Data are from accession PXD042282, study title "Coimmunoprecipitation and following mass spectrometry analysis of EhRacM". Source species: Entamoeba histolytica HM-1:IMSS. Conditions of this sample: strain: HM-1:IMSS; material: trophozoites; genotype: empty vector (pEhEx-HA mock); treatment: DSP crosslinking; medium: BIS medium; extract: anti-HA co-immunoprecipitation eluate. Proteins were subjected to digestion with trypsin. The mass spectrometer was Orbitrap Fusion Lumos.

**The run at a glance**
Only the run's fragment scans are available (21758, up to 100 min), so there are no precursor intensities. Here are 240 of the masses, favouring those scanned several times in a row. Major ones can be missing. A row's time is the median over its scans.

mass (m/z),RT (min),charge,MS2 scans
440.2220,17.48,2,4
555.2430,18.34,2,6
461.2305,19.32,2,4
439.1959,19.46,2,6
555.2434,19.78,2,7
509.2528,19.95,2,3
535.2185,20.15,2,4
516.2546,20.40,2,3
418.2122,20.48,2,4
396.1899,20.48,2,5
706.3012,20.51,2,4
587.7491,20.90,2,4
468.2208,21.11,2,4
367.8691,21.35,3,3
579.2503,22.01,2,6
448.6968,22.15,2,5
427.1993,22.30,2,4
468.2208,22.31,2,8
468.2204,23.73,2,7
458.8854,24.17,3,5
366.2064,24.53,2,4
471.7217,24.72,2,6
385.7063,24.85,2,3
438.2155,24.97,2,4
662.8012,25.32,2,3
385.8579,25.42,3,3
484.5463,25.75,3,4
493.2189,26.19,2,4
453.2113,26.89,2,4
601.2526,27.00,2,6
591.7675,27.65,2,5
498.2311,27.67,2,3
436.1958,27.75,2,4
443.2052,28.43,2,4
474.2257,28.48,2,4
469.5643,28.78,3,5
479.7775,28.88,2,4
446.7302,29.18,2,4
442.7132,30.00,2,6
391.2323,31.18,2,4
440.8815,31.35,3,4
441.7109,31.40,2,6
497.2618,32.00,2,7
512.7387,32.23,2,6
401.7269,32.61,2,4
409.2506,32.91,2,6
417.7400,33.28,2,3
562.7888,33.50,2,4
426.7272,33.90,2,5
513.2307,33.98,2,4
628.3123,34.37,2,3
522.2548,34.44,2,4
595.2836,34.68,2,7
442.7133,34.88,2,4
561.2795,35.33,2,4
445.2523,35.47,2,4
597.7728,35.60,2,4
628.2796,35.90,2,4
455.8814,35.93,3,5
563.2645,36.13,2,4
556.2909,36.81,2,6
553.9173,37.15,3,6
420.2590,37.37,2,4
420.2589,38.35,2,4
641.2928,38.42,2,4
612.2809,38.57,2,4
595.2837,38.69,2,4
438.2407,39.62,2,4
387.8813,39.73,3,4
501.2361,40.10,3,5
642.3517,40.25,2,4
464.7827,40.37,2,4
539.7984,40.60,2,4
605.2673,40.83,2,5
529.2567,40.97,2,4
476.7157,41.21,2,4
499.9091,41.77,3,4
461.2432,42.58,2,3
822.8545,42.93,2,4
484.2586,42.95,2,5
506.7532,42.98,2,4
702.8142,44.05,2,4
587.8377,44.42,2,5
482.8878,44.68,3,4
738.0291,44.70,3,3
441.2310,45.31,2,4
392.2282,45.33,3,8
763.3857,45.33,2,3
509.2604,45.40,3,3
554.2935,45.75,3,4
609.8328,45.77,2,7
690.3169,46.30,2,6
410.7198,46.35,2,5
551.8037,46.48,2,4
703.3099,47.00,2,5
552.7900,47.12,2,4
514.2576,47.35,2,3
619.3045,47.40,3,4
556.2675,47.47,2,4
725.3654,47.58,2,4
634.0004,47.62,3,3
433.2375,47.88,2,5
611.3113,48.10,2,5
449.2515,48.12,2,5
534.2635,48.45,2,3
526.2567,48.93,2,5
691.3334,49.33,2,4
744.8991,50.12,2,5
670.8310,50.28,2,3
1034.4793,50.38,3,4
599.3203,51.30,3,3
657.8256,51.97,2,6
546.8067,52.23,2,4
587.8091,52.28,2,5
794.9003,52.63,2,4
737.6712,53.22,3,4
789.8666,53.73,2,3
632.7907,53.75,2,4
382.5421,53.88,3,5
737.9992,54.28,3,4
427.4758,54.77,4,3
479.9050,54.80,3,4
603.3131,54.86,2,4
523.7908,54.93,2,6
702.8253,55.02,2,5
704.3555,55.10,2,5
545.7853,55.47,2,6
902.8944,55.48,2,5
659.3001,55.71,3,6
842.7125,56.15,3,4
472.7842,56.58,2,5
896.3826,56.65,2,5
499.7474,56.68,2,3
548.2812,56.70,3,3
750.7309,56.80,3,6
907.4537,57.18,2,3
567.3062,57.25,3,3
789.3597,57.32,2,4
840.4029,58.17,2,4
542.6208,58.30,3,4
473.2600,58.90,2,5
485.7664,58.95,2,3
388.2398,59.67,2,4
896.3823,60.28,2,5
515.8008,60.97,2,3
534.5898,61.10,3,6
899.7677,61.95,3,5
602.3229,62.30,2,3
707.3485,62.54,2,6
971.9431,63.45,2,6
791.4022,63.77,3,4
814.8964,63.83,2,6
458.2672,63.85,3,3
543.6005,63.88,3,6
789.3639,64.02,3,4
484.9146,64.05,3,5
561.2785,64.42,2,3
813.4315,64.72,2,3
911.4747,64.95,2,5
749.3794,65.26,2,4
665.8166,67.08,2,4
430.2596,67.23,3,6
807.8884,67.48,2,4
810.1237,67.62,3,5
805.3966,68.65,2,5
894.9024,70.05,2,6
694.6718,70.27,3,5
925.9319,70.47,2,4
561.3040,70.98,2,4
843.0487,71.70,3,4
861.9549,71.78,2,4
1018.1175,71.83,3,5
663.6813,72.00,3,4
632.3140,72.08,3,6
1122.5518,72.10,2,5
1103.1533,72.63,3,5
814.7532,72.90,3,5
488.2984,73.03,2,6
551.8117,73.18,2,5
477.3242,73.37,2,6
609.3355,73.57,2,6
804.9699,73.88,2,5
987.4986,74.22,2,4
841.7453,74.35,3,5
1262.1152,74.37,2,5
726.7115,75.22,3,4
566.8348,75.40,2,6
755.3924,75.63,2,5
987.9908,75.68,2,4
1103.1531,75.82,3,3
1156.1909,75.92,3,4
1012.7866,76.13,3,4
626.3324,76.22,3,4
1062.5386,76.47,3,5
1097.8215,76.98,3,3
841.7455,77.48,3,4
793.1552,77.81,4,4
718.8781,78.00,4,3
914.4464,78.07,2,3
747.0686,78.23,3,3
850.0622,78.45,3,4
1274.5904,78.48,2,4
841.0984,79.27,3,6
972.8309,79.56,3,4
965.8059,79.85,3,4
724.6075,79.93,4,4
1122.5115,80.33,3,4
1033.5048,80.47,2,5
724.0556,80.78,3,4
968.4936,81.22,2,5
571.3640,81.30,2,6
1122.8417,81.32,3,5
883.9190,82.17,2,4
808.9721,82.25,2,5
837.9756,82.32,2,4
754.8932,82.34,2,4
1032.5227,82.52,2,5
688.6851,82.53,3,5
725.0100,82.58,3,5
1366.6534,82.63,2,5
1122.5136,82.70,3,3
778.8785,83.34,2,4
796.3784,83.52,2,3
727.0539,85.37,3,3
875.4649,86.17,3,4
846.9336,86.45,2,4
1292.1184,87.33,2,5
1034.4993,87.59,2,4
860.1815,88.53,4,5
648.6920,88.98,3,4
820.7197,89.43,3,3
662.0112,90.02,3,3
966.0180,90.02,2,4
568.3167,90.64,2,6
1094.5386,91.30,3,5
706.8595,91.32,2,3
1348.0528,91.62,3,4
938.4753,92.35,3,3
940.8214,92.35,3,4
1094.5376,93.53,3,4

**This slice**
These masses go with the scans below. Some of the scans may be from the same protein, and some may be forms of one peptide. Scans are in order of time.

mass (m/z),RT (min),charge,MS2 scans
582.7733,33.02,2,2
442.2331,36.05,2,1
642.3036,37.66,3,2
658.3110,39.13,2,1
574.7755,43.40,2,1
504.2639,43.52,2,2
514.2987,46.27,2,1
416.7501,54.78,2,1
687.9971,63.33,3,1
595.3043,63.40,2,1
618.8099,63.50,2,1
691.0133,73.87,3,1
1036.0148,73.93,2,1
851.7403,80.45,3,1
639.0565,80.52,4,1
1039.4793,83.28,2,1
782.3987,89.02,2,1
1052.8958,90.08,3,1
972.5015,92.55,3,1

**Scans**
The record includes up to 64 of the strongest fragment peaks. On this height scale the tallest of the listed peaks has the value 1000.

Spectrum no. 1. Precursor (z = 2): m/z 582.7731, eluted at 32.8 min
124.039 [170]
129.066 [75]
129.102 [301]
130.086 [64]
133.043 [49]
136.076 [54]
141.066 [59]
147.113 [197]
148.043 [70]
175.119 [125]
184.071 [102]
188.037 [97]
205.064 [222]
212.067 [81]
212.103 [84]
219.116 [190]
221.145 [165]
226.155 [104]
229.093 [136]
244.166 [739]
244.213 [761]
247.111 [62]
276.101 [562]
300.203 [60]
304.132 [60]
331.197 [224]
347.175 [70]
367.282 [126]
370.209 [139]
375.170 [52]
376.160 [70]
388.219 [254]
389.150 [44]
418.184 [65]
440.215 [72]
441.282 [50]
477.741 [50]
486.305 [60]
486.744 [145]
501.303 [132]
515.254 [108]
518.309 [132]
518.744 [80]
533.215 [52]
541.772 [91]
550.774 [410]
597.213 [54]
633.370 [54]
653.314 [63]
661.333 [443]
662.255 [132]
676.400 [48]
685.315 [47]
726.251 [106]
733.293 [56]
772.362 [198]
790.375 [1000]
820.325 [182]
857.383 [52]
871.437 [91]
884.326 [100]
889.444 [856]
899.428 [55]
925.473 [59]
Best match: AGM(ox)VEC(cam)LGSPK, probability 99%
From: H(+)-transporting two-sector ATPase (EHI_043010, A0A8U0WNY3)
Peak annotations: 129.07 (b2), 129.10 (y1-H2O), 130.09 (y1-NH3), 133.04 (imm. C(cam)), 147.11 (y1), 205.06 (internal GM(ox)), 212.10 (b3-CH4SO), 219.12 (internal M(ox)V-CO), 226.16 (y2-H2O), 244.17 (y2), 247.11 (internal M(ox)V), 276.10 (b3), 304.13 (internal GM(ox)V), 331.20 (y3), 347.18 (a4), 370.21 (y4-H2O), 375.17 (b4), 388.22 (y4), 389.15 (internal VEC(cam)), 440.22 (b5-CH4SO), 486.74 (y9-CH4SO^2+), 501.30 (y5), 518.74 (y9^2+), 550.77 (precursor-CH4SO^2+), 661.33 (y6), 772.36 (y7-H2O), 790.38 (y7), 857.38 (b9-CH4SO), 871.44 (y8-H2O), 889.44 (y8)

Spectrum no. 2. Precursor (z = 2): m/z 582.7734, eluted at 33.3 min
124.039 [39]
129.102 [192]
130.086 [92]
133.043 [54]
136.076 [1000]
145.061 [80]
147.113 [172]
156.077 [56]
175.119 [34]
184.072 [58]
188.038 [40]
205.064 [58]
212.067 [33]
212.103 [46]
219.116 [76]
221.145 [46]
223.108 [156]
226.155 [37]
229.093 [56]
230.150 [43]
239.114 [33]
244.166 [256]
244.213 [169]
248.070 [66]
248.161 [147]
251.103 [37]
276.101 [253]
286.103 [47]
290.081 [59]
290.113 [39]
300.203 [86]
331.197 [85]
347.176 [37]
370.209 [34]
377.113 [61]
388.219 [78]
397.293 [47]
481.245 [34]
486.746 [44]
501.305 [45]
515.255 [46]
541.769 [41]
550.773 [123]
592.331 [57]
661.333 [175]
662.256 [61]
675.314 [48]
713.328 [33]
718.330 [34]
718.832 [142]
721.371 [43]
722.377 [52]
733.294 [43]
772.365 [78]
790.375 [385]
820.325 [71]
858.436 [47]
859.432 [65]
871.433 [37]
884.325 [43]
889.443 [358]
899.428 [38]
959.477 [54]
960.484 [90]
The same precursor as scan 1. Shared peaks include scan 1's y1, y2, y3, y4, y5, y6, y7 and y8.
Best match: AGM(ox)VEC(cam)LGSPK, probability 99%
From: H(+)-transporting two-sector ATPase (EHI_043010, A0A8U0WNY3)
Peak annotations: 129.10 (y1-H2O), 130.09 (y1-NH3), 133.04 (imm. C(cam)), 147.11 (y1), 212.10 (b3-CH4SO), 226.16 (y2-H2O), 244.17 (y2), 276.10 (b3), 331.20 (y3), 370.21 (y4-H2O), 388.22 (y4), 501.31 (y5), 550.77 (precursor-CH4SO^2+), 661.33 (y6), 713.33 (b7-CH4SO), 772.37 (y7-H2O), 790.38 (y7), 871.43 (y8-H2O), 889.44 (y8)

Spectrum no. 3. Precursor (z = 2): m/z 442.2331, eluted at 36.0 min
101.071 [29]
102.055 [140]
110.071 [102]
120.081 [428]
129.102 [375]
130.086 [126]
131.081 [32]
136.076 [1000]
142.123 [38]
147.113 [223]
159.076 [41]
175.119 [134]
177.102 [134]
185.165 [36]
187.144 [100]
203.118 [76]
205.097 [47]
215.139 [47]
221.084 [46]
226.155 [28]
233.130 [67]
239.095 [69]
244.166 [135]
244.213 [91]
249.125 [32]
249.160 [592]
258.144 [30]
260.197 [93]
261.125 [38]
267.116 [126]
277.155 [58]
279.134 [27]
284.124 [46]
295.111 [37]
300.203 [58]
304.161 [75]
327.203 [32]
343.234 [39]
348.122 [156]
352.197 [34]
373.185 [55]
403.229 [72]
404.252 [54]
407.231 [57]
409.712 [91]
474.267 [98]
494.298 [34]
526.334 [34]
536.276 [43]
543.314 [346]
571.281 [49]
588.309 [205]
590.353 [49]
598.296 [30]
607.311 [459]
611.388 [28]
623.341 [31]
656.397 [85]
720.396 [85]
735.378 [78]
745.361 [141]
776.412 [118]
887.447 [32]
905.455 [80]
Best match: YIAEM(ox)IK, probability 99%
From: Glycoprotein FP21, putative (EHI_065310, B1N401)
Peak annotations: 102.06 (imm. E), 129.10 (y1-H2O), 130.09 (y1-NH3), 136.08 (imm. Y), 147.11 (y1), 249.16 (a2), 260.20 (y2), 277.16 (b2), 304.16 (y5^2+), 343.23 (y3-CH4SO), 348.12 (internal AEM(ox)), 407.23 (y3), 536.28 (y4), 543.31 (y5-CH4SO), 607.31 (y5), 656.40 (y6-CH4SO), 720.40 (y6)
Likely also present: M(ox)FNAVER, charge 2, m/z 441.71; its peaks: 175.12 (y1), 295.11 (b2), 403.23 (y3), 474.27 (y4), 588.31 (y5), 735.38 (y6)

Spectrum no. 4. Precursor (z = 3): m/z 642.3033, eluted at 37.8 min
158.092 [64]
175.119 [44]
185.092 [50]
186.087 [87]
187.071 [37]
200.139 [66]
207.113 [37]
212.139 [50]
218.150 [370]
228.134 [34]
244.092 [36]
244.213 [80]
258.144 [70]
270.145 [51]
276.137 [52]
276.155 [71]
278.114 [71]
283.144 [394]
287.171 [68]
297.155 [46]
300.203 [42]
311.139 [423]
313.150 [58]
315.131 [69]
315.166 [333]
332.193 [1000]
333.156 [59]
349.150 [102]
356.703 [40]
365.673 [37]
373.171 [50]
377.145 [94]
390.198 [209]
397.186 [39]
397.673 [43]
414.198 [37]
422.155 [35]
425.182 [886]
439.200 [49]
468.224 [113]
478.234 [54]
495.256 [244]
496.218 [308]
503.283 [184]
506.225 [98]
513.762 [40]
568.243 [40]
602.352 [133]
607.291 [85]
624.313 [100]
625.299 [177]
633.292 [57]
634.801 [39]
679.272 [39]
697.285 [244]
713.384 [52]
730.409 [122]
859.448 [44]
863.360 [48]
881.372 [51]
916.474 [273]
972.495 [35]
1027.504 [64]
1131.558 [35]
Best match: M(ox)KYEEPSQGEQVINEK, probability 99%
From: H(+)-transporting two-sector ATPase (EHI_043010, A0A8U0WNY3)
Peak annotations: 212.14 (b2-CH4SO), 258.14 (y2-H2O), 276.14 (b2), 276.16 (y2), 313.15 (internal PSQ), 315.13 (internal QGE), 349.15 (b5^2+), 356.70 (y6-H2O^2+), 373.17 (y3-NH3), 390.20 (y3), 397.67 (b6^2+), 414.20 (internal GEQV), 422.16 (internal YEE), 439.20 (b3), 496.22 (b8-H2O^2+), 503.28 (y4), 513.76 (y9-H2O^2+), 568.24 (b4), 602.35 (y5), 633.29 (b5-CH4SO), 679.27 (b5-H2O), 697.29 (b5), 713.38 (y6-NH3), 730.41 (y6), 859.45 (y7), 863.36 (b7-H2O), 881.37 (b7), 916.47 (y8), 1027.50 (y9-NH3), 1131.56 (y10)

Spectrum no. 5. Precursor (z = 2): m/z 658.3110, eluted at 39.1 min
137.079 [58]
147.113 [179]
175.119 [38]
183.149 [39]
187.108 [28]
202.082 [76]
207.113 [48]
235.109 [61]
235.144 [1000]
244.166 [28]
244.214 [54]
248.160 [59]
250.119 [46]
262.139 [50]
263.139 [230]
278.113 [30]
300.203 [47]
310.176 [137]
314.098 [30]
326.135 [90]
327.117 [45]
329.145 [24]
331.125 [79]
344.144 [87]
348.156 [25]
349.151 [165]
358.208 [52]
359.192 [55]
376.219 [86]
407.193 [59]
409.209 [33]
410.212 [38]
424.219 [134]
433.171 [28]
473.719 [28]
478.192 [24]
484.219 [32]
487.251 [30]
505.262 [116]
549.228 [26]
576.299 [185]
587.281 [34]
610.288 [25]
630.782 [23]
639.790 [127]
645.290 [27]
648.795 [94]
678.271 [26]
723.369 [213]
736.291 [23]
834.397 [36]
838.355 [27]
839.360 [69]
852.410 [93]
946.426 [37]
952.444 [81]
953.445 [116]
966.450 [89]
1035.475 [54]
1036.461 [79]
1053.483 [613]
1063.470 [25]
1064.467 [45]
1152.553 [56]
Best match: YVSNEFAEQTK, probability 99%
From: Rab family GTPase (EHI_164900, C4M1Y3)
Peak annotations: 147.11 (y1), 187.11 (internal VS), 202.08 (internal SN), 235.14 (a2), 248.16 (y2), 263.14 (b2), 329.15 (internal AEQ), 331.13 (internal SNE), 348.16 (internal EFA), 358.21 (y3-H2O), 359.19 (y3-NH3), 376.22 (y3), 478.19 (internal SNEF), 487.25 (y4-H2O), 505.26 (y4), 576.30 (y5), 723.37 (y6), 834.40 (y7-H2O), 852.41 (y7), 966.45 (y8), 1035.48 (y9-H2O), 1036.46 (y9-NH3), 1053.48 (y9), 1152.55 (y10)

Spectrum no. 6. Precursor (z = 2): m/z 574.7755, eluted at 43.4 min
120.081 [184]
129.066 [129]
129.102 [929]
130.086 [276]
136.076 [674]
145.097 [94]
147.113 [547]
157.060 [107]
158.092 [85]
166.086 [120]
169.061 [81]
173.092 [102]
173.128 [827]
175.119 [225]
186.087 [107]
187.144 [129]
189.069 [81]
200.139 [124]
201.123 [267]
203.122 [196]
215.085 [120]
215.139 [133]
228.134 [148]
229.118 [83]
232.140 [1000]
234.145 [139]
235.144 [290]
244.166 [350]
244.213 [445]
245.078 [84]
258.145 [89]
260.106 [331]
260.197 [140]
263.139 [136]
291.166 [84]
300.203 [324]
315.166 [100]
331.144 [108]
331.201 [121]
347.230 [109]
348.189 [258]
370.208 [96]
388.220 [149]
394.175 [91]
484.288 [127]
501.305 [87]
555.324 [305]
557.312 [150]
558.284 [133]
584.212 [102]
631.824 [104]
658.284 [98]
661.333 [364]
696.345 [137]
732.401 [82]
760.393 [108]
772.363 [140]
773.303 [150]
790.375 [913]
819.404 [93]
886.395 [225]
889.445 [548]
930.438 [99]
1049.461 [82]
Against scan 1, this peptide measures about 16.00 Da lighter. The peaks in common include scan 1's y1, y2, y3, y4, y5, y6, y7 and y8. Shifted by that mass: that scan's b3 to 260.11.
Best match: AGMVEC(cam)LGSPK, probability 99%
From: H(+)-transporting two-sector ATPase (EHI_043010, A0A8U0WNY3)
Peak annotations: 129.07 (b2), 129.10 (y1-H2O), 130.09 (y1-NH3), 147.11 (y1), 244.17 (y2), 258.15 (internal LGS), 260.11 (b3), 331.14 (internal C(cam)LG), 331.20 (y3), 370.21 (y4-H2O), 388.22 (y4), 501.31 (y5), 661.33 (y6), 772.36 (y7-H2O), 790.38 (y7), 889.45 (y8)

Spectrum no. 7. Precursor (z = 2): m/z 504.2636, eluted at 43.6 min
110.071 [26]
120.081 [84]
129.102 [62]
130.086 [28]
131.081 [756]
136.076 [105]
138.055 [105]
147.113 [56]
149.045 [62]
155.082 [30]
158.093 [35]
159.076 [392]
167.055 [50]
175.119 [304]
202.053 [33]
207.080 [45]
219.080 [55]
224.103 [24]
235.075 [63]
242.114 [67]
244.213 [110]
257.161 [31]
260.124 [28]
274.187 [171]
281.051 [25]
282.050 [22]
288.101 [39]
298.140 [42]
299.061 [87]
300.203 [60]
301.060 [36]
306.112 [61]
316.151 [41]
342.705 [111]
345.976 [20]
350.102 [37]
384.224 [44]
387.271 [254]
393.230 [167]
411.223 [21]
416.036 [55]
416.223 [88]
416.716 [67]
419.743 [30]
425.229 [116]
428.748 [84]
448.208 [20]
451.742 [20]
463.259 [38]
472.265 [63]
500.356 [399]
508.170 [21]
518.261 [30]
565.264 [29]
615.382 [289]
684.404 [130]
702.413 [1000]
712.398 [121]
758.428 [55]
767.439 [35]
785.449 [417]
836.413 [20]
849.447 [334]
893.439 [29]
Best match: SAM(ox)SDLLVR, probability 99%
From: H(+)-transporting two-sector ATPase (EHI_043010, A0A8U0WNY3)
Peak annotations: 131.08 (a2), 158.09 (y1-NH3), 159.08 (b2), 175.12 (y1), 207.08 (internal M(ox)S-CO), 219.08 (internal AM(ox)), 235.08 (internal M(ox)S), 242.11 (b3-CH4SO), 257.16 (y2-NH3), 274.19 (y2), 288.10 (b3-H2O), 298.14 (internal SDL-H2O), 306.11 (b3), 316.15 (internal SDL), 342.71 (y6-H2O^2+), 350.10 (internal M(ox)SD), 387.27 (y3), 393.23 (y7-CH4SO^2+), 416.22 (y7-H2O^2+), 416.72 (y7-NH3^2+), 425.23 (y7^2+), 451.74 (y8-H2O^2+), 472.27 (precursor-CH4SO^2+), 500.36 (y4), 508.17 (b5), 615.38 (y5), 684.40 (y6-H2O), 702.41 (y6), 785.45 (y7-CH4SO), 849.45 (y7)

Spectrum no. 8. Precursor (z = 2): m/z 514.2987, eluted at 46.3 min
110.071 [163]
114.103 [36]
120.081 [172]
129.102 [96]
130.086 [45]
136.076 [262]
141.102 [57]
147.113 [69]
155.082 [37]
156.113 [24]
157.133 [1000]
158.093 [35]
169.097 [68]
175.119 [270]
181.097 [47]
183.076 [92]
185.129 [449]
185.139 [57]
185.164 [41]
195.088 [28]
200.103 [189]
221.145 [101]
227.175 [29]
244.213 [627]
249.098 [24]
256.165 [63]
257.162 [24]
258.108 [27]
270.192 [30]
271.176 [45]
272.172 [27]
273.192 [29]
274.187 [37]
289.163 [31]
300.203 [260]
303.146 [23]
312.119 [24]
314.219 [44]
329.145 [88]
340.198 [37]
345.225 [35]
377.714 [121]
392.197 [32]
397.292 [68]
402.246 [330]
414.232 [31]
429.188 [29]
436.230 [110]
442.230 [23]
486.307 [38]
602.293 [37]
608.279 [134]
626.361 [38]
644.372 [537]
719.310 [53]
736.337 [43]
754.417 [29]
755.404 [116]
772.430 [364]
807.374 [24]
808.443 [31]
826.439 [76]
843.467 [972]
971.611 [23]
Best match: AIAQEIGAVR, probability 99%
From: Glycoprotein FP21, putative (EHI_065310, B1N401)
Peak annotations: 157.13 (a2), 158.09 (y1-NH3), 175.12 (y1), 185.13 (b2), 200.10 (internal AQ), 256.17 (b3), 257.16 (y2-NH3), 258.11 (internal QE), 274.19 (y2), 329.15 (internal AQE), 345.23 (y3), 377.71 (y7-H2O^2+), 402.25 (y4), 442.23 (internal IAQE), 644.37 (y6), 755.40 (y7-NH3), 772.43 (y7), 826.44 (y8-NH3), 843.47 (y8)

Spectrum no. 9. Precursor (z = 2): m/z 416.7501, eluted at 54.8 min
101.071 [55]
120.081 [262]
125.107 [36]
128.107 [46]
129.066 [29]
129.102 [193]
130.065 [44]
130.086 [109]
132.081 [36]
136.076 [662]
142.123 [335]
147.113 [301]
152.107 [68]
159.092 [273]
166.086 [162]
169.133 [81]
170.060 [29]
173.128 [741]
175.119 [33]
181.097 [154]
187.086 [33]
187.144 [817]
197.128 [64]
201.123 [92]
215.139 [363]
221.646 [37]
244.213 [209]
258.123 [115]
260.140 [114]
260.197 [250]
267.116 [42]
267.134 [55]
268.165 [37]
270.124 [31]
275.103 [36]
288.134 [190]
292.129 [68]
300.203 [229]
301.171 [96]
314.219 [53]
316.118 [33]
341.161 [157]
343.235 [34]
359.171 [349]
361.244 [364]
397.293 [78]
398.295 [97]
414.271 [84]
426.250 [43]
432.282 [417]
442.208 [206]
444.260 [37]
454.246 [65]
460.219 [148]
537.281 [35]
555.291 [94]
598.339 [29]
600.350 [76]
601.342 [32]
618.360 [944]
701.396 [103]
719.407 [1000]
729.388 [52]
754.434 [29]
Best match: ITWATIK, probability 99%
From: H(+)-transporting two-sector ATPase (EHI_043010, A0A8U0WNY3)
Peak annotations: 129.10 (y1-H2O), 130.09 (y1-NH3), 147.11 (y1), 159.09 (imm. W), 187.14 (a2), 197.13 (b2-H2O), 215.14 (b2), 258.12 (internal WA), 260.14 (internal TW-CO), 260.20 (y2), 270.12 (internal TW-H2O), 288.13 (internal TW), 301.17 (y5-NH3^2+), 341.16 (internal TWA-H2O), 343.24 (y3-H2O), 359.17 (internal TWA), 361.24 (y3), 414.27 (y4-H2O), 432.28 (y4), 454.25 (b4-H2O), 460.22 (internal TWAT), 555.29 (b5-H2O), 600.35 (y5-H2O), 618.36 (y5), 701.40 (y6-H2O), 719.41 (y6)

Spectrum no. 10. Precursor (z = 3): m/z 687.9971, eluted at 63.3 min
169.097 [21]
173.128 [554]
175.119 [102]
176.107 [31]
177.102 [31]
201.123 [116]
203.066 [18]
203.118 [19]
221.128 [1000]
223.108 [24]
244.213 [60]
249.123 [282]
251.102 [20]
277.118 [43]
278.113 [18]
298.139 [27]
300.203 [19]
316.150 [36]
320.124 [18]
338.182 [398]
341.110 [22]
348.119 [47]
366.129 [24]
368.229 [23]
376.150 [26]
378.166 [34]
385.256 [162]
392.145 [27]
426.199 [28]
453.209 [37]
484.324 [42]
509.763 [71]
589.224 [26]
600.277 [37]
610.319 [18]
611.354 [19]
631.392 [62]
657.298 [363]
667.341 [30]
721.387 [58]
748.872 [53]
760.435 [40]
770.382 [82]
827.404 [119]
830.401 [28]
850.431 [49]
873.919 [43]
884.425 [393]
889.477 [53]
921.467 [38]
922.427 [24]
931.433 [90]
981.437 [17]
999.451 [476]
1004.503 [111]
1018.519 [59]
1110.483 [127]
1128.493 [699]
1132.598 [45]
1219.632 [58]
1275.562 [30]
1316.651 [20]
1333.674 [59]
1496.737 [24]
Best match: SLDSYYNSKDEEFVPLR, probability 99%
From: H(+)-transporting two-sector ATPase (EHI_043010, A0A8U0WNY3)
Peak annotations: 173.13 (a2), 175.12 (y1), 201.12 (b2), 298.14 (b3-H2O), 316.15 (b3), 348.12 (internal DSY-H2O), 366.13 (internal DSY), 368.23 (y3-NH3), 385.26 (y3), 484.32 (y4), 610.32 (y10^2+), 631.39 (y5), 667.34 (y11^2+), 748.87 (y12^2+), 760.44 (y6), 830.40 (y13^2+), 873.92 (y14^2+), 889.48 (y7), 922.43 (y15-H2O^2+), 931.43 (y15^2+), 1004.50 (y8), 1132.60 (y9), 1219.63 (y10), 1316.65 (y11-NH3), 1333.67 (y11), 1496.74 (y12)
Likely also present: TFEDGGIGFDYR, charge 2, m/z 688.81; its peaks: 249.12 (b2), 338.18 (y2), 378.17 (b3), 453.21 (y3), 600.28 (y4), 657.30 (y5), 770.38 (y6), 827.40 (y7), 884.43 (y8), 999.45 (y9), 1128.49 (y10), 1275.56 (y11)

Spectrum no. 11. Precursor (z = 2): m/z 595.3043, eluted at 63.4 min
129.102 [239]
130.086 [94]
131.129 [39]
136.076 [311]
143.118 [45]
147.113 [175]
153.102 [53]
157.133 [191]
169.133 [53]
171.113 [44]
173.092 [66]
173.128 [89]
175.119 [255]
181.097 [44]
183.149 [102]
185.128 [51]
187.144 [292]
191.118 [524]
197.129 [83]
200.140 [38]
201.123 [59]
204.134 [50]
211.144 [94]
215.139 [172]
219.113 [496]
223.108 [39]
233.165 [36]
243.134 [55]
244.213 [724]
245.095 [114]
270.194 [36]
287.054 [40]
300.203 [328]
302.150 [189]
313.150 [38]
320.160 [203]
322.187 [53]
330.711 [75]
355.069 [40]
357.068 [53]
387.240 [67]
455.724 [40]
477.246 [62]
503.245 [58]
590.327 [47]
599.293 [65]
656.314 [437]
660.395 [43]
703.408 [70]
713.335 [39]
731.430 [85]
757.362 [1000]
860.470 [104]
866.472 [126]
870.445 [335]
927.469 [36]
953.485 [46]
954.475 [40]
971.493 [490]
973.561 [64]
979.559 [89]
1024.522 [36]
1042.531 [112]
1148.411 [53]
Best match: FATLTGNYFR, probability 99%
From: Rab family GTPase (EHI_164900, C4M1Y3)
Peak annotations: 136.08 (imm. Y), 173.09 (internal AT), 175.12 (y1), 187.14 (internal TL-CO), 191.12 (a2), 197.13 (internal TL-H2O), 215.14 (internal TL), 219.11 (b2), 302.15 (b3-H2O), 320.16 (b3), 322.19 (y2), 477.25 (y8-H2O^2+), 599.29 (y4), 656.31 (y5), 757.36 (y6), 870.45 (y7), 953.49 (y8-H2O), 954.48 (y8-NH3), 971.49 (y8), 1024.52 (y9-H2O), 1042.53 (y9)

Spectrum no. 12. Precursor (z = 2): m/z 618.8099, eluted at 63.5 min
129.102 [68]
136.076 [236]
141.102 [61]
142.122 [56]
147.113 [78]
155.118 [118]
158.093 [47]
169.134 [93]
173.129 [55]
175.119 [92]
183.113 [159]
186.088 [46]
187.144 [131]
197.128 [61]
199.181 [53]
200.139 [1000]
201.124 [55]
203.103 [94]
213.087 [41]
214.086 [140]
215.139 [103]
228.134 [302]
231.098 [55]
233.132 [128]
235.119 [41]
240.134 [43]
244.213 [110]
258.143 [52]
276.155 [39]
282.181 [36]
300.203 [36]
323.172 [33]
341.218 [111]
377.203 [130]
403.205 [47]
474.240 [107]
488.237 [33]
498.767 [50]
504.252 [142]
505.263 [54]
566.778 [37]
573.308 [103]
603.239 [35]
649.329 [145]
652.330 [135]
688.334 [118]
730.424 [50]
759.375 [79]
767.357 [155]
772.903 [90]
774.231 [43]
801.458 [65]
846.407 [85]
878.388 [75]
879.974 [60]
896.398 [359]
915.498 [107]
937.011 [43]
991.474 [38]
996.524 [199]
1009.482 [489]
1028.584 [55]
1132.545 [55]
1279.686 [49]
Best match: NLLEDFQTEK, probability 99%
From: Glycoprotein FP21, putative (EHI_065310, B1N401)
Peak annotations: 129.10 (y1-H2O), 147.11 (y1), 200.14 (a2), 203.10 (internal TE-CO), 213.09 (internal TE-H2O), 228.13 (b2), 231.10 (internal TE), 258.14 (y2-H2O), 276.16 (y2), 341.22 (b3), 377.20 (y3), 488.24 (y4-NH3), 505.26 (y4), 652.33 (y5), 767.36 (y6), 878.39 (y7-H2O), 896.40 (y7), 991.47 (y8-H2O), 1009.48 (y8)
Likely also present: ITEGSILTIHQNHLNALITGNGR, charge 4, m/z 618.84; its peaks: 175.12 (y1), 215.14 (b2), 403.21 (y4), 504.25 (y5), 730.42 (y7), 801.46 (y8), 915.50 (y9), 1028.58 (y10), 1279.69 (y12)

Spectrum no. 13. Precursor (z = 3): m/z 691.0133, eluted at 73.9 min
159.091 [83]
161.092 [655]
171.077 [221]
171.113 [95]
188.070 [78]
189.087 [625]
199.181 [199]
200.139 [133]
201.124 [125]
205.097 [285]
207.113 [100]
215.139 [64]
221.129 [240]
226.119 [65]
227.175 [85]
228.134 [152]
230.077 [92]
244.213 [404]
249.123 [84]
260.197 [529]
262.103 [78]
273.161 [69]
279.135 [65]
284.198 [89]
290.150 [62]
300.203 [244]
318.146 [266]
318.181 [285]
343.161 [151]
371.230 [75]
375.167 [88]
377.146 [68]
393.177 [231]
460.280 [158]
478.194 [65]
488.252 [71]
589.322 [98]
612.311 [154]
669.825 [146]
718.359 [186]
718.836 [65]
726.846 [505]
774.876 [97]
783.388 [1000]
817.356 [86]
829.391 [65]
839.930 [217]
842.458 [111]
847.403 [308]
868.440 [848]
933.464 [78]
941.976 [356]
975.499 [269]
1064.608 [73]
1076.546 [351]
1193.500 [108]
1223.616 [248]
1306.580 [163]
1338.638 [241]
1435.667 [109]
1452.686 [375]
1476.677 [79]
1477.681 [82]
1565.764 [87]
Best match: STFGIINDFTKEEEAEIK, probability 99%
From: Glycoprotein FP21, putative (EHI_065310, B1N401)
Peak annotations: 161.09 (a2), 171.08 (b2-H2O), 171.11 (internal GI), 189.09 (b2), 199.18 (internal II-CO), 200.14 (internal IN-CO), 205.10 (internal FG), 221.13 (internal TF-CO), 227.18 (internal II), 228.13 (internal IN), 230.08 (internal ND), 249.12 (internal TF), 260.20 (y2), 284.20 (internal GII), 318.15 (b3-H2O), 318.18 (internal FGI), 343.16 (internal IND), 371.23 (y3-H2O), 375.17 (b4-H2O), 377.15 (internal NDF), 393.18 (b4), 460.28 (y4), 478.19 (internal NDFT), 488.25 (y8^2+), 589.32 (y5), 612.31 (y10^2+), 669.83 (y11^2+), 718.36 (y6), 726.85 (y12^2+), 774.88 (y13-NH3^2+), 783.39 (y13^2+), 829.39 (y7-H2O), 839.93 (y14^2+), 847.40 (y7), 868.44 (y15^2+), 933.46 (y16-NH3^2+), 941.98 (y16^2+), 975.50 (y8), 1076.55 (y9), 1223.62 (y10), 1338.64 (y11), 1435.67 (y12-NH3), 1452.69 (y12), 1565.76 (y13)

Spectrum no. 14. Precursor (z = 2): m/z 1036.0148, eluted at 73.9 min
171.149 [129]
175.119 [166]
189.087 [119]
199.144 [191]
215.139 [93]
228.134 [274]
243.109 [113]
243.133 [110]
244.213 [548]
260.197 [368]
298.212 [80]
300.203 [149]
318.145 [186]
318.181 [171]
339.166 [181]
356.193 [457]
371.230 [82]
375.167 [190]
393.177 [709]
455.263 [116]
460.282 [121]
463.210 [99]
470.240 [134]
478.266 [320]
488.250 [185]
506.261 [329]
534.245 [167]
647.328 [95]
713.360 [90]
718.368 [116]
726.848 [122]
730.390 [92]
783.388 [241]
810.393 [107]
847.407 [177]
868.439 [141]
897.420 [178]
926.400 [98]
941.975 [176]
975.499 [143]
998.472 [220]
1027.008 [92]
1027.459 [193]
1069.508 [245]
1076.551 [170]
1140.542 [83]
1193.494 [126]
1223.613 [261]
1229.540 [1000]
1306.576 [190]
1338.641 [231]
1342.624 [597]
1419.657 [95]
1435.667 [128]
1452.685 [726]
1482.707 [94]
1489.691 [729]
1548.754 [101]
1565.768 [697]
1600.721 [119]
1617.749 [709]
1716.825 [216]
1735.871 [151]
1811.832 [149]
The same neutral mass as scan 13, in a different charge state and at about the same time. The peaks in common include that scan's y10, y11, y12, y12^2+, y13, y13^2+, y15^2+ and y16^2+.
Best match: STFGIINDFTKEEEAEIK, probability 99%
From: Glycoprotein FP21, putative (EHI_065310, B1N401)
Peak annotations: 189.09 (b2), 215.14 (internal EI-CO), 228.13 (internal IN), 243.13 (internal EI), 260.20 (y2), 318.15 (b3-H2O), 318.18 (internal FGI), 371.23 (y3-H2O), 375.17 (b4-H2O), 393.18 (b4), 478.27 (a5), 488.25 (b5-H2O), 506.26 (b5), 718.37 (y6), 726.85 (y12^2+), 783.39 (y13^2+), 847.41 (y7), 868.44 (y15^2+), 897.42 (b16-H2O^2+), 941.98 (y16^2+), 975.50 (y8), 1027.01 (precursor-H2O^2+), 1076.55 (y9), 1223.61 (y10), 1338.64 (y11), 1435.67 (y12-NH3), 1452.69 (y12), 1482.71 (b13), 1548.75 (y13-NH3), 1565.77 (y13), 1735.87 (y15), 1811.83 (b16)

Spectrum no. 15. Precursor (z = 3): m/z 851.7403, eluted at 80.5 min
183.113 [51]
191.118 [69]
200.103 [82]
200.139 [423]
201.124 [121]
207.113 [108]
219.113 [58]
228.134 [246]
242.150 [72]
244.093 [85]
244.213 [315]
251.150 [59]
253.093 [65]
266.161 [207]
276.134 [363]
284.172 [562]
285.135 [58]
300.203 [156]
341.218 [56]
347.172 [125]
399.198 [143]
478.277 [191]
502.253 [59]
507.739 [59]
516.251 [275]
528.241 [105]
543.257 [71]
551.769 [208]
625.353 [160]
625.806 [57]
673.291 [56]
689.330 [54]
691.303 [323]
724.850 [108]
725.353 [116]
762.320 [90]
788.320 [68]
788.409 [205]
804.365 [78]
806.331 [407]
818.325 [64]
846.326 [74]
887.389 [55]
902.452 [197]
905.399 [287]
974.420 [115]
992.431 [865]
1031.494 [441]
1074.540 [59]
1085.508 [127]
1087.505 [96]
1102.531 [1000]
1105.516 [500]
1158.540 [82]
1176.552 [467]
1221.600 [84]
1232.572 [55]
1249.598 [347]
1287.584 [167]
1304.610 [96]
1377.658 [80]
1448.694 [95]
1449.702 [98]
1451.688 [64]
Best match: NIIHFYNEAFQALSVDYEDHK, probability 99%
From: H(+)-transporting two-sector ATPase (EHI_043010, A0A8U0WNY3)
Peak annotations: 183.11 (internal LS-H2O), 191.12 (internal AF-CO), 200.10 (y3^2+), 200.14 (a2), 201.12 (internal LS), 219.11 (internal AF), 228.13 (b2), 244.09 (internal NE), 251.15 (internal IH), 253.09 (internal DH), 266.16 (y2-H2O), 276.13 (internal FQ), 284.17 (y2), 285.14 (internal HF), 341.22 (b3), 347.17 (internal AFQ), 399.20 (y3), 478.28 (b4), 507.74 (b8-NH3^2+), 516.25 (b8^2+), 528.24 (y4), 543.26 (b9-NH3^2+), 551.77 (b9^2+), 673.29 (y5-H2O), 689.33 (b11^2+), 691.30 (y5), 724.85 (b12^2+), 725.35 (b12^2+ iso1), 788.32 (y6-H2O), 788.41 (b6), 806.33 (y6), 887.39 (y7-H2O), 902.45 (b7), 905.40 (y7), 974.42 (y8-H2O), 992.43 (y8), 1031.49 (b8), 1074.54 (a9), 1085.51 (b9-NH3), 1087.51 (y9-H2O), 1102.53 (b9), 1105.52 (y9), 1158.54 (y10-H2O), 1176.55 (y10), 1221.60 (a10), 1232.57 (b10-NH3), 1249.60 (b10), 1287.58 (y11-NH3), 1304.61 (y11), 1377.66 (b11), 1448.69 (b12), 1449.70 (b12 iso1), 1451.69 (y12)

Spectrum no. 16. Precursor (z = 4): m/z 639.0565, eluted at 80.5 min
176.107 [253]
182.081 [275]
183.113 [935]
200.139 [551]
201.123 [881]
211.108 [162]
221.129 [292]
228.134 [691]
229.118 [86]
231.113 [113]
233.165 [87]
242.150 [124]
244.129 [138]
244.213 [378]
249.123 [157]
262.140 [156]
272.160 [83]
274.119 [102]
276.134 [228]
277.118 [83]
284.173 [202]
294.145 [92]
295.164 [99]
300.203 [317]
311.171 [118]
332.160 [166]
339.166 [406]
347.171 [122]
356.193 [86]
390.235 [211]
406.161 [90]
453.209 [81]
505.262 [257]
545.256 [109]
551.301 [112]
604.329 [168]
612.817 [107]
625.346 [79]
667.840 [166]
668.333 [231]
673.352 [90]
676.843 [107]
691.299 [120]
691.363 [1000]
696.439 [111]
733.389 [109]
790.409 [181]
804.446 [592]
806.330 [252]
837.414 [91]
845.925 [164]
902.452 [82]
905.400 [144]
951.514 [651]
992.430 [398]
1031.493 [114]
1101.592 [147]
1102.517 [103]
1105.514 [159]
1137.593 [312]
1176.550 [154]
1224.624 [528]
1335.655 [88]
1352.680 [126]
The same neutral mass as scan 15, in a different charge state and at about the same time. Shared peaks include scan 15's b8, y2, y5, y6, y7, y8, y9 and y10.
Best match: NIIHFYNEAFQALSVDYEDHK, probability 99%
From: H(+)-transporting two-sector ATPase (EHI_043010, A0A8U0WNY3)
Peak annotations: 200.14 (a2), 211.11 (b2-NH3), 228.13 (b2), 272.16 (internal ALS), 284.17 (y2), 347.17 (internal AFQ), 625.35 (b5), 691.30 (y5), 806.33 (y6), 902.45 (b7), 905.40 (y7), 992.43 (y8), 1031.49 (b8), 1105.51 (y9), 1176.55 (y10)

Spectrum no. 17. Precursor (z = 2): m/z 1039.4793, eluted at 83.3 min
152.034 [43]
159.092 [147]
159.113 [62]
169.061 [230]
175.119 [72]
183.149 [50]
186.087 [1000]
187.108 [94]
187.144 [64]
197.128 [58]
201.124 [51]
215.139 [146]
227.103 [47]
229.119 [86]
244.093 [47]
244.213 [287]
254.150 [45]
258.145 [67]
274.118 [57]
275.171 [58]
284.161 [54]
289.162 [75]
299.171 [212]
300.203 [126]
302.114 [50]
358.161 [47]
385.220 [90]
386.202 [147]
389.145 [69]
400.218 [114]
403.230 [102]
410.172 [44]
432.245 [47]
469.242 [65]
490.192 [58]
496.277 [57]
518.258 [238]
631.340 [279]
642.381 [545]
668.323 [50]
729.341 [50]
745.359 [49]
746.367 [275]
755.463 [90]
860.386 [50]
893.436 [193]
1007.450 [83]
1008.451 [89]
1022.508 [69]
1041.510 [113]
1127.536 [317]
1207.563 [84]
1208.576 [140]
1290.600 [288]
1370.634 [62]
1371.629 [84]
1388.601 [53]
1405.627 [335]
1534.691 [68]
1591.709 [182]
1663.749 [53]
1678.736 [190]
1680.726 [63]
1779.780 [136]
Best match: GQLTSWDYSFFDLDQQK, probability 99%
From: Glycoprotein FP21, putative (EHI_065310, B1N401)
Peak annotations: 159.09 (imm. W), 169.06 (b2-NH3), 186.09 (b2), 187.14 (internal LT-CO), 197.13 (internal LT-H2O), 201.12 (internal DL-CO), 215.14 (internal LT), 229.12 (internal DL), 244.09 (internal DQ), 258.15 (y2-NH3), 274.12 (internal SW), 275.17 (y2), 299.17 (b3), 302.11 (internal WD), 385.22 (y3-H2O), 386.20 (y3-NH3), 389.15 (internal SWD), 400.22 (b4), 403.23 (y3), 410.17 (internal FFD), 469.24 (b5-H2O), 490.19 (internal TSWD), 518.26 (y4), 631.34 (y5), 729.34 (y6-NH3), 746.37 (y6), 893.44 (y7), 1127.54 (y9), 1290.60 (y10), 1388.60 (y11-NH3), 1405.63 (y11), 1591.71 (y12), 1678.74 (y13), 1779.78 (y14)

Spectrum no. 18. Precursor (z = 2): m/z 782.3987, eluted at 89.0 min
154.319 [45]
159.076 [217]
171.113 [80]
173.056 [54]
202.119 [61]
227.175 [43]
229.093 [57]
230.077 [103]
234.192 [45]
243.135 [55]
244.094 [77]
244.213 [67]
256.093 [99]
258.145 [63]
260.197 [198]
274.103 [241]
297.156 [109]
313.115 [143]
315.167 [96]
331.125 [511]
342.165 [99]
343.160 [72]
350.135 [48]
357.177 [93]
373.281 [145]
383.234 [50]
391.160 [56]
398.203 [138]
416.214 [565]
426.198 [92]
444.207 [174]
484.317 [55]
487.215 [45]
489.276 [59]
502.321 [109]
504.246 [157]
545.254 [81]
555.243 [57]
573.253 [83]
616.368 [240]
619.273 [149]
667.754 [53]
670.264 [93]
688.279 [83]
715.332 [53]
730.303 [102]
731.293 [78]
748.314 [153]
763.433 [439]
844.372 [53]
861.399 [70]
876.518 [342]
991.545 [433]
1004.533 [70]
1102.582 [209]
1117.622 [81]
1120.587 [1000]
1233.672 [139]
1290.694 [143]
Best match: TGDGIEDLFNELIK, probability 99%
From: Rab family GTPase (EHI_164900, C4M1Y3)
Peak annotations: 159.08 (b2), 171.11 (internal GI), 173.06 (internal GD), 227.18 (internal LI), 230.08 (internal GDG), 243.14 (internal IE), 244.09 (internal NE), 256.09 (b3-H2O), 260.20 (y2), 274.10 (b3), 313.12 (b4-H2O), 331.13 (b4), 343.16 (internal GDGI), 357.18 (internal NEL), 373.28 (y3), 391.16 (internal FNE), 416.21 (a5), 426.20 (b5-H2O), 444.21 (b5), 484.32 (y4-H2O), 502.32 (y4), 504.25 (internal LFNE), 545.25 (a6), 555.24 (b6-H2O), 573.25 (b6), 616.37 (y5), 670.26 (b7-H2O), 688.28 (b7), 763.43 (y6), 876.52 (y7), 991.55 (y8), 1102.58 (y9-H2O), 1120.59 (y9), 1233.67 (y10), 1290.69 (y11)

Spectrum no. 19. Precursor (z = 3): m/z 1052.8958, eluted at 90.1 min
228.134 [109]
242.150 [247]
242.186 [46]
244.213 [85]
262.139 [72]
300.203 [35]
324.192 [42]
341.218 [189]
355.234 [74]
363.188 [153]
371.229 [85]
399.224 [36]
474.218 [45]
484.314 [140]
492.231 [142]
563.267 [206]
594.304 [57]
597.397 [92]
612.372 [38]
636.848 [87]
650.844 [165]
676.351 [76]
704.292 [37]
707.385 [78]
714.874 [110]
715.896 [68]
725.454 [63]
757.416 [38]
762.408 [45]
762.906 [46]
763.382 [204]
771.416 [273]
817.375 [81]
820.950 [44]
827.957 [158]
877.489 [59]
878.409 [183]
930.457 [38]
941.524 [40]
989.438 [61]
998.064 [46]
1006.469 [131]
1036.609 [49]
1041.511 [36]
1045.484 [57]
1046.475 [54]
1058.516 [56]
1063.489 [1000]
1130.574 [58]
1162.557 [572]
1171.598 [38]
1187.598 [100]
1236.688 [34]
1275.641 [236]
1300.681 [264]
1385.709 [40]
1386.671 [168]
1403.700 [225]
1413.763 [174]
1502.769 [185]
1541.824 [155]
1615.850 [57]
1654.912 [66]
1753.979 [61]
Best match: IKEILQM(ox)EEGLLQIVQLVGQDSLAETDK, probability 99%
From: H(+)-transporting two-sector ATPase (EHI_043010, A0A8U0WNY3)
Peak annotations: 228.13 (internal VQ), 242.15 (internal LQ), 242.19 (b2), 262.14 (y2), 341.22 (internal QIV), 355.23 (internal ILQ), 363.19 (y3), 371.23 (b3), 474.22 (y4-H2O), 484.31 (b4), 492.23 (y4), 563.27 (y5), 594.30 (b10^2+), 597.40 (b5), 650.84 (b11^2+), 676.35 (y6), 707.39 (b12^2+), 725.45 (b6), 762.41 (b13-H2O^2+), 762.91 (b13-NH3^2+), 763.38 (y7), 771.42 (b13^2+), 827.96 (b14^2+), 877.49 (b15^2+), 878.41 (y8), 941.52 (b16^2+), 989.44 (y9-NH3), 998.06 (b17^2+), 1006.47 (y9), 1045.48 (y10-H2O), 1063.49 (y10), 1130.57 (b9), 1162.56 (y11), 1187.60 (b10), 1236.69 (b11-CH4SO), 1275.64 (y12), 1300.68 (b11), 1386.67 (y13-NH3), 1403.70 (y13), 1413.76 (b12), 1502.77 (y14), 1541.82 (b13), 1615.85 (y15), 1654.91 (b14), 1753.98 (b15)

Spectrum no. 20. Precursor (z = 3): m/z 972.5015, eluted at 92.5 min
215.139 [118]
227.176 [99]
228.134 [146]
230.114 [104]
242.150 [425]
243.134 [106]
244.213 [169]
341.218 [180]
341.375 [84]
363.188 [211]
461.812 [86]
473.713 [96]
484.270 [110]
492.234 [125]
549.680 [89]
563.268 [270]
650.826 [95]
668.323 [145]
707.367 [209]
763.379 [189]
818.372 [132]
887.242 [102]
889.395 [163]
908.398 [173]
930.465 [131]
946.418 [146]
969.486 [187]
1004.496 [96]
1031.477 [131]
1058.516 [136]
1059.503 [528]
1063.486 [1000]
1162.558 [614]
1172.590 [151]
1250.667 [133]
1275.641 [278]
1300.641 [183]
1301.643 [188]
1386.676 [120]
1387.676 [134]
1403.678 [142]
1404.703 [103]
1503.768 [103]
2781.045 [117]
Relative to scan 19, the neutral mass is about 241.18 Da lighter. The peaks in common include that scan's y3, y4, y5, y7, y10, y11, y12 and y13. Moved by the same mass: scan 19's b4 to 243.13 (b2 here), b6 to 484.27 (b4 here), b9 to 889.40 (b7 here), b10 to 946.42 (b8 here), b11 to 1059.50 (b9 here).
Best match: EILQM(ox)EEGLLQIVQLVGQDSLAETDK, probability 98%
From: H(+)-transporting two-sector ATPase (EHI_043010, A0A8U0WNY3)
Peak annotations: 215.14 (a2), 227.18 (internal IL), 228.13 (internal VQ), 242.15 (internal LQ), 243.13 (b2), 341.22 (internal QIV), 363.19 (y3), 484.27 (b4), 492.23 (y4), 563.27 (y5), 763.38 (y7), 889.40 (b7), 946.42 (b8), 1059.50 (b9), 1063.49 (y10), 1162.56 (y11), 1172.59 (b10), 1275.64 (y12), 1300.64 (b11), 1301.64 (b11 iso1), 1386.68 (y13-NH3), 1387.68 (y13-NH3 iso1), 1403.68 (y13)

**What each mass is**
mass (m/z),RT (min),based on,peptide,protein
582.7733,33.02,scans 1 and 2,AGM(ox)VEC(cam)LGSPK,H(+)-transporting two-sector ATPase (A0A8U0WNY3)
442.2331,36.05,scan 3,YIAEM(ox)IK,"Glycoprotein FP21, putative (B1N401)"
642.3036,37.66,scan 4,M(ox)KYEEPSQGEQVINEK,H(+)-transporting two-sector ATPase (A0A8U0WNY3)
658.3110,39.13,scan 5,YVSNEFAEQTK,Rab family GTPase (C4M1Y3)
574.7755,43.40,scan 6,AGMVEC(cam)LGSPK,H(+)-transporting two-sector ATPase (A0A8U0WNY3)
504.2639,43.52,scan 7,SAM(ox)SDLLVR,H(+)-transporting two-sector ATPase (A0A8U0WNY3)
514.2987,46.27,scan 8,AIAQEIGAVR,"Glycoprotein FP21, putative (B1N401)"
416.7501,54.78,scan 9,ITWATIK,H(+)-transporting two-sector ATPase (A0A8U0WNY3)
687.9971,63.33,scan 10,SLDSYYNSKDEEFVPLR,H(+)-transporting two-sector ATPase (A0A8U0WNY3)
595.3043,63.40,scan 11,FATLTGNYFR,Rab family GTPase (C4M1Y3)
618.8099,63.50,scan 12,NLLEDFQTEK,"Glycoprotein FP21, putative (B1N401)"
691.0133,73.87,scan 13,STFGIINDFTKEEEAEIK,"Glycoprotein FP21, putative (B1N401)"
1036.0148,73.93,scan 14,STFGIINDFTKEEEAEIK,"Glycoprotein FP21, putative (B1N401)"
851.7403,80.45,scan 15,NIIHFYNEAFQALSVDYEDHK,H(+)-transporting two-sector ATPase (A0A8U0WNY3)
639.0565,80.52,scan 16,NIIHFYNEAFQALSVDYEDHK,H(+)-transporting two-sector ATPase (A0A8U0WNY3)
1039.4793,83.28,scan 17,GQLTSWDYSFFDLDQQK,"Glycoprotein FP21, putative (B1N401)"
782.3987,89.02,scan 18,TGDGIEDLFNELIK,Rab family GTPase (C4M1Y3)
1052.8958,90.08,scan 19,IKEILQM(ox)EEGLLQIVQLVGQDSLAETDK,H(+)-transporting two-sector ATPase (A0A8U0WNY3)
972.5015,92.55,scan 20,EILQM(ox)EEGLLQIVQLVGQDSLAETDK,H(+)-transporting two-sector ATPase (A0A8U0WNY3)

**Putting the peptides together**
- Scans 1, 2, 4, 6, 7, 9, 10, 15, 16, 19 and 20: 8 peptides of H(+)-transporting two-sector ATPase (EHI_043010, A0A8U0WNY3). These scans cover residues 381-391, 452-468, 471-498, 535-571 and 575-590 of its 607 residues.
- Scans 3, 8, 12, 13, 14 and 17: 5 peptides of Glycoprotein FP21, putative (EHI_065310, B1N401). These scans cover residues 23-42, 79-95, 118-124 and 133-150 of its 160 residues.
- Scans 5, 11 and 18: 3 peptides of Rab family GTPase (EHI_164900, C4M1Y3). These scans cover residues 97-107, 139-148 and 221-234 of its 264 residues.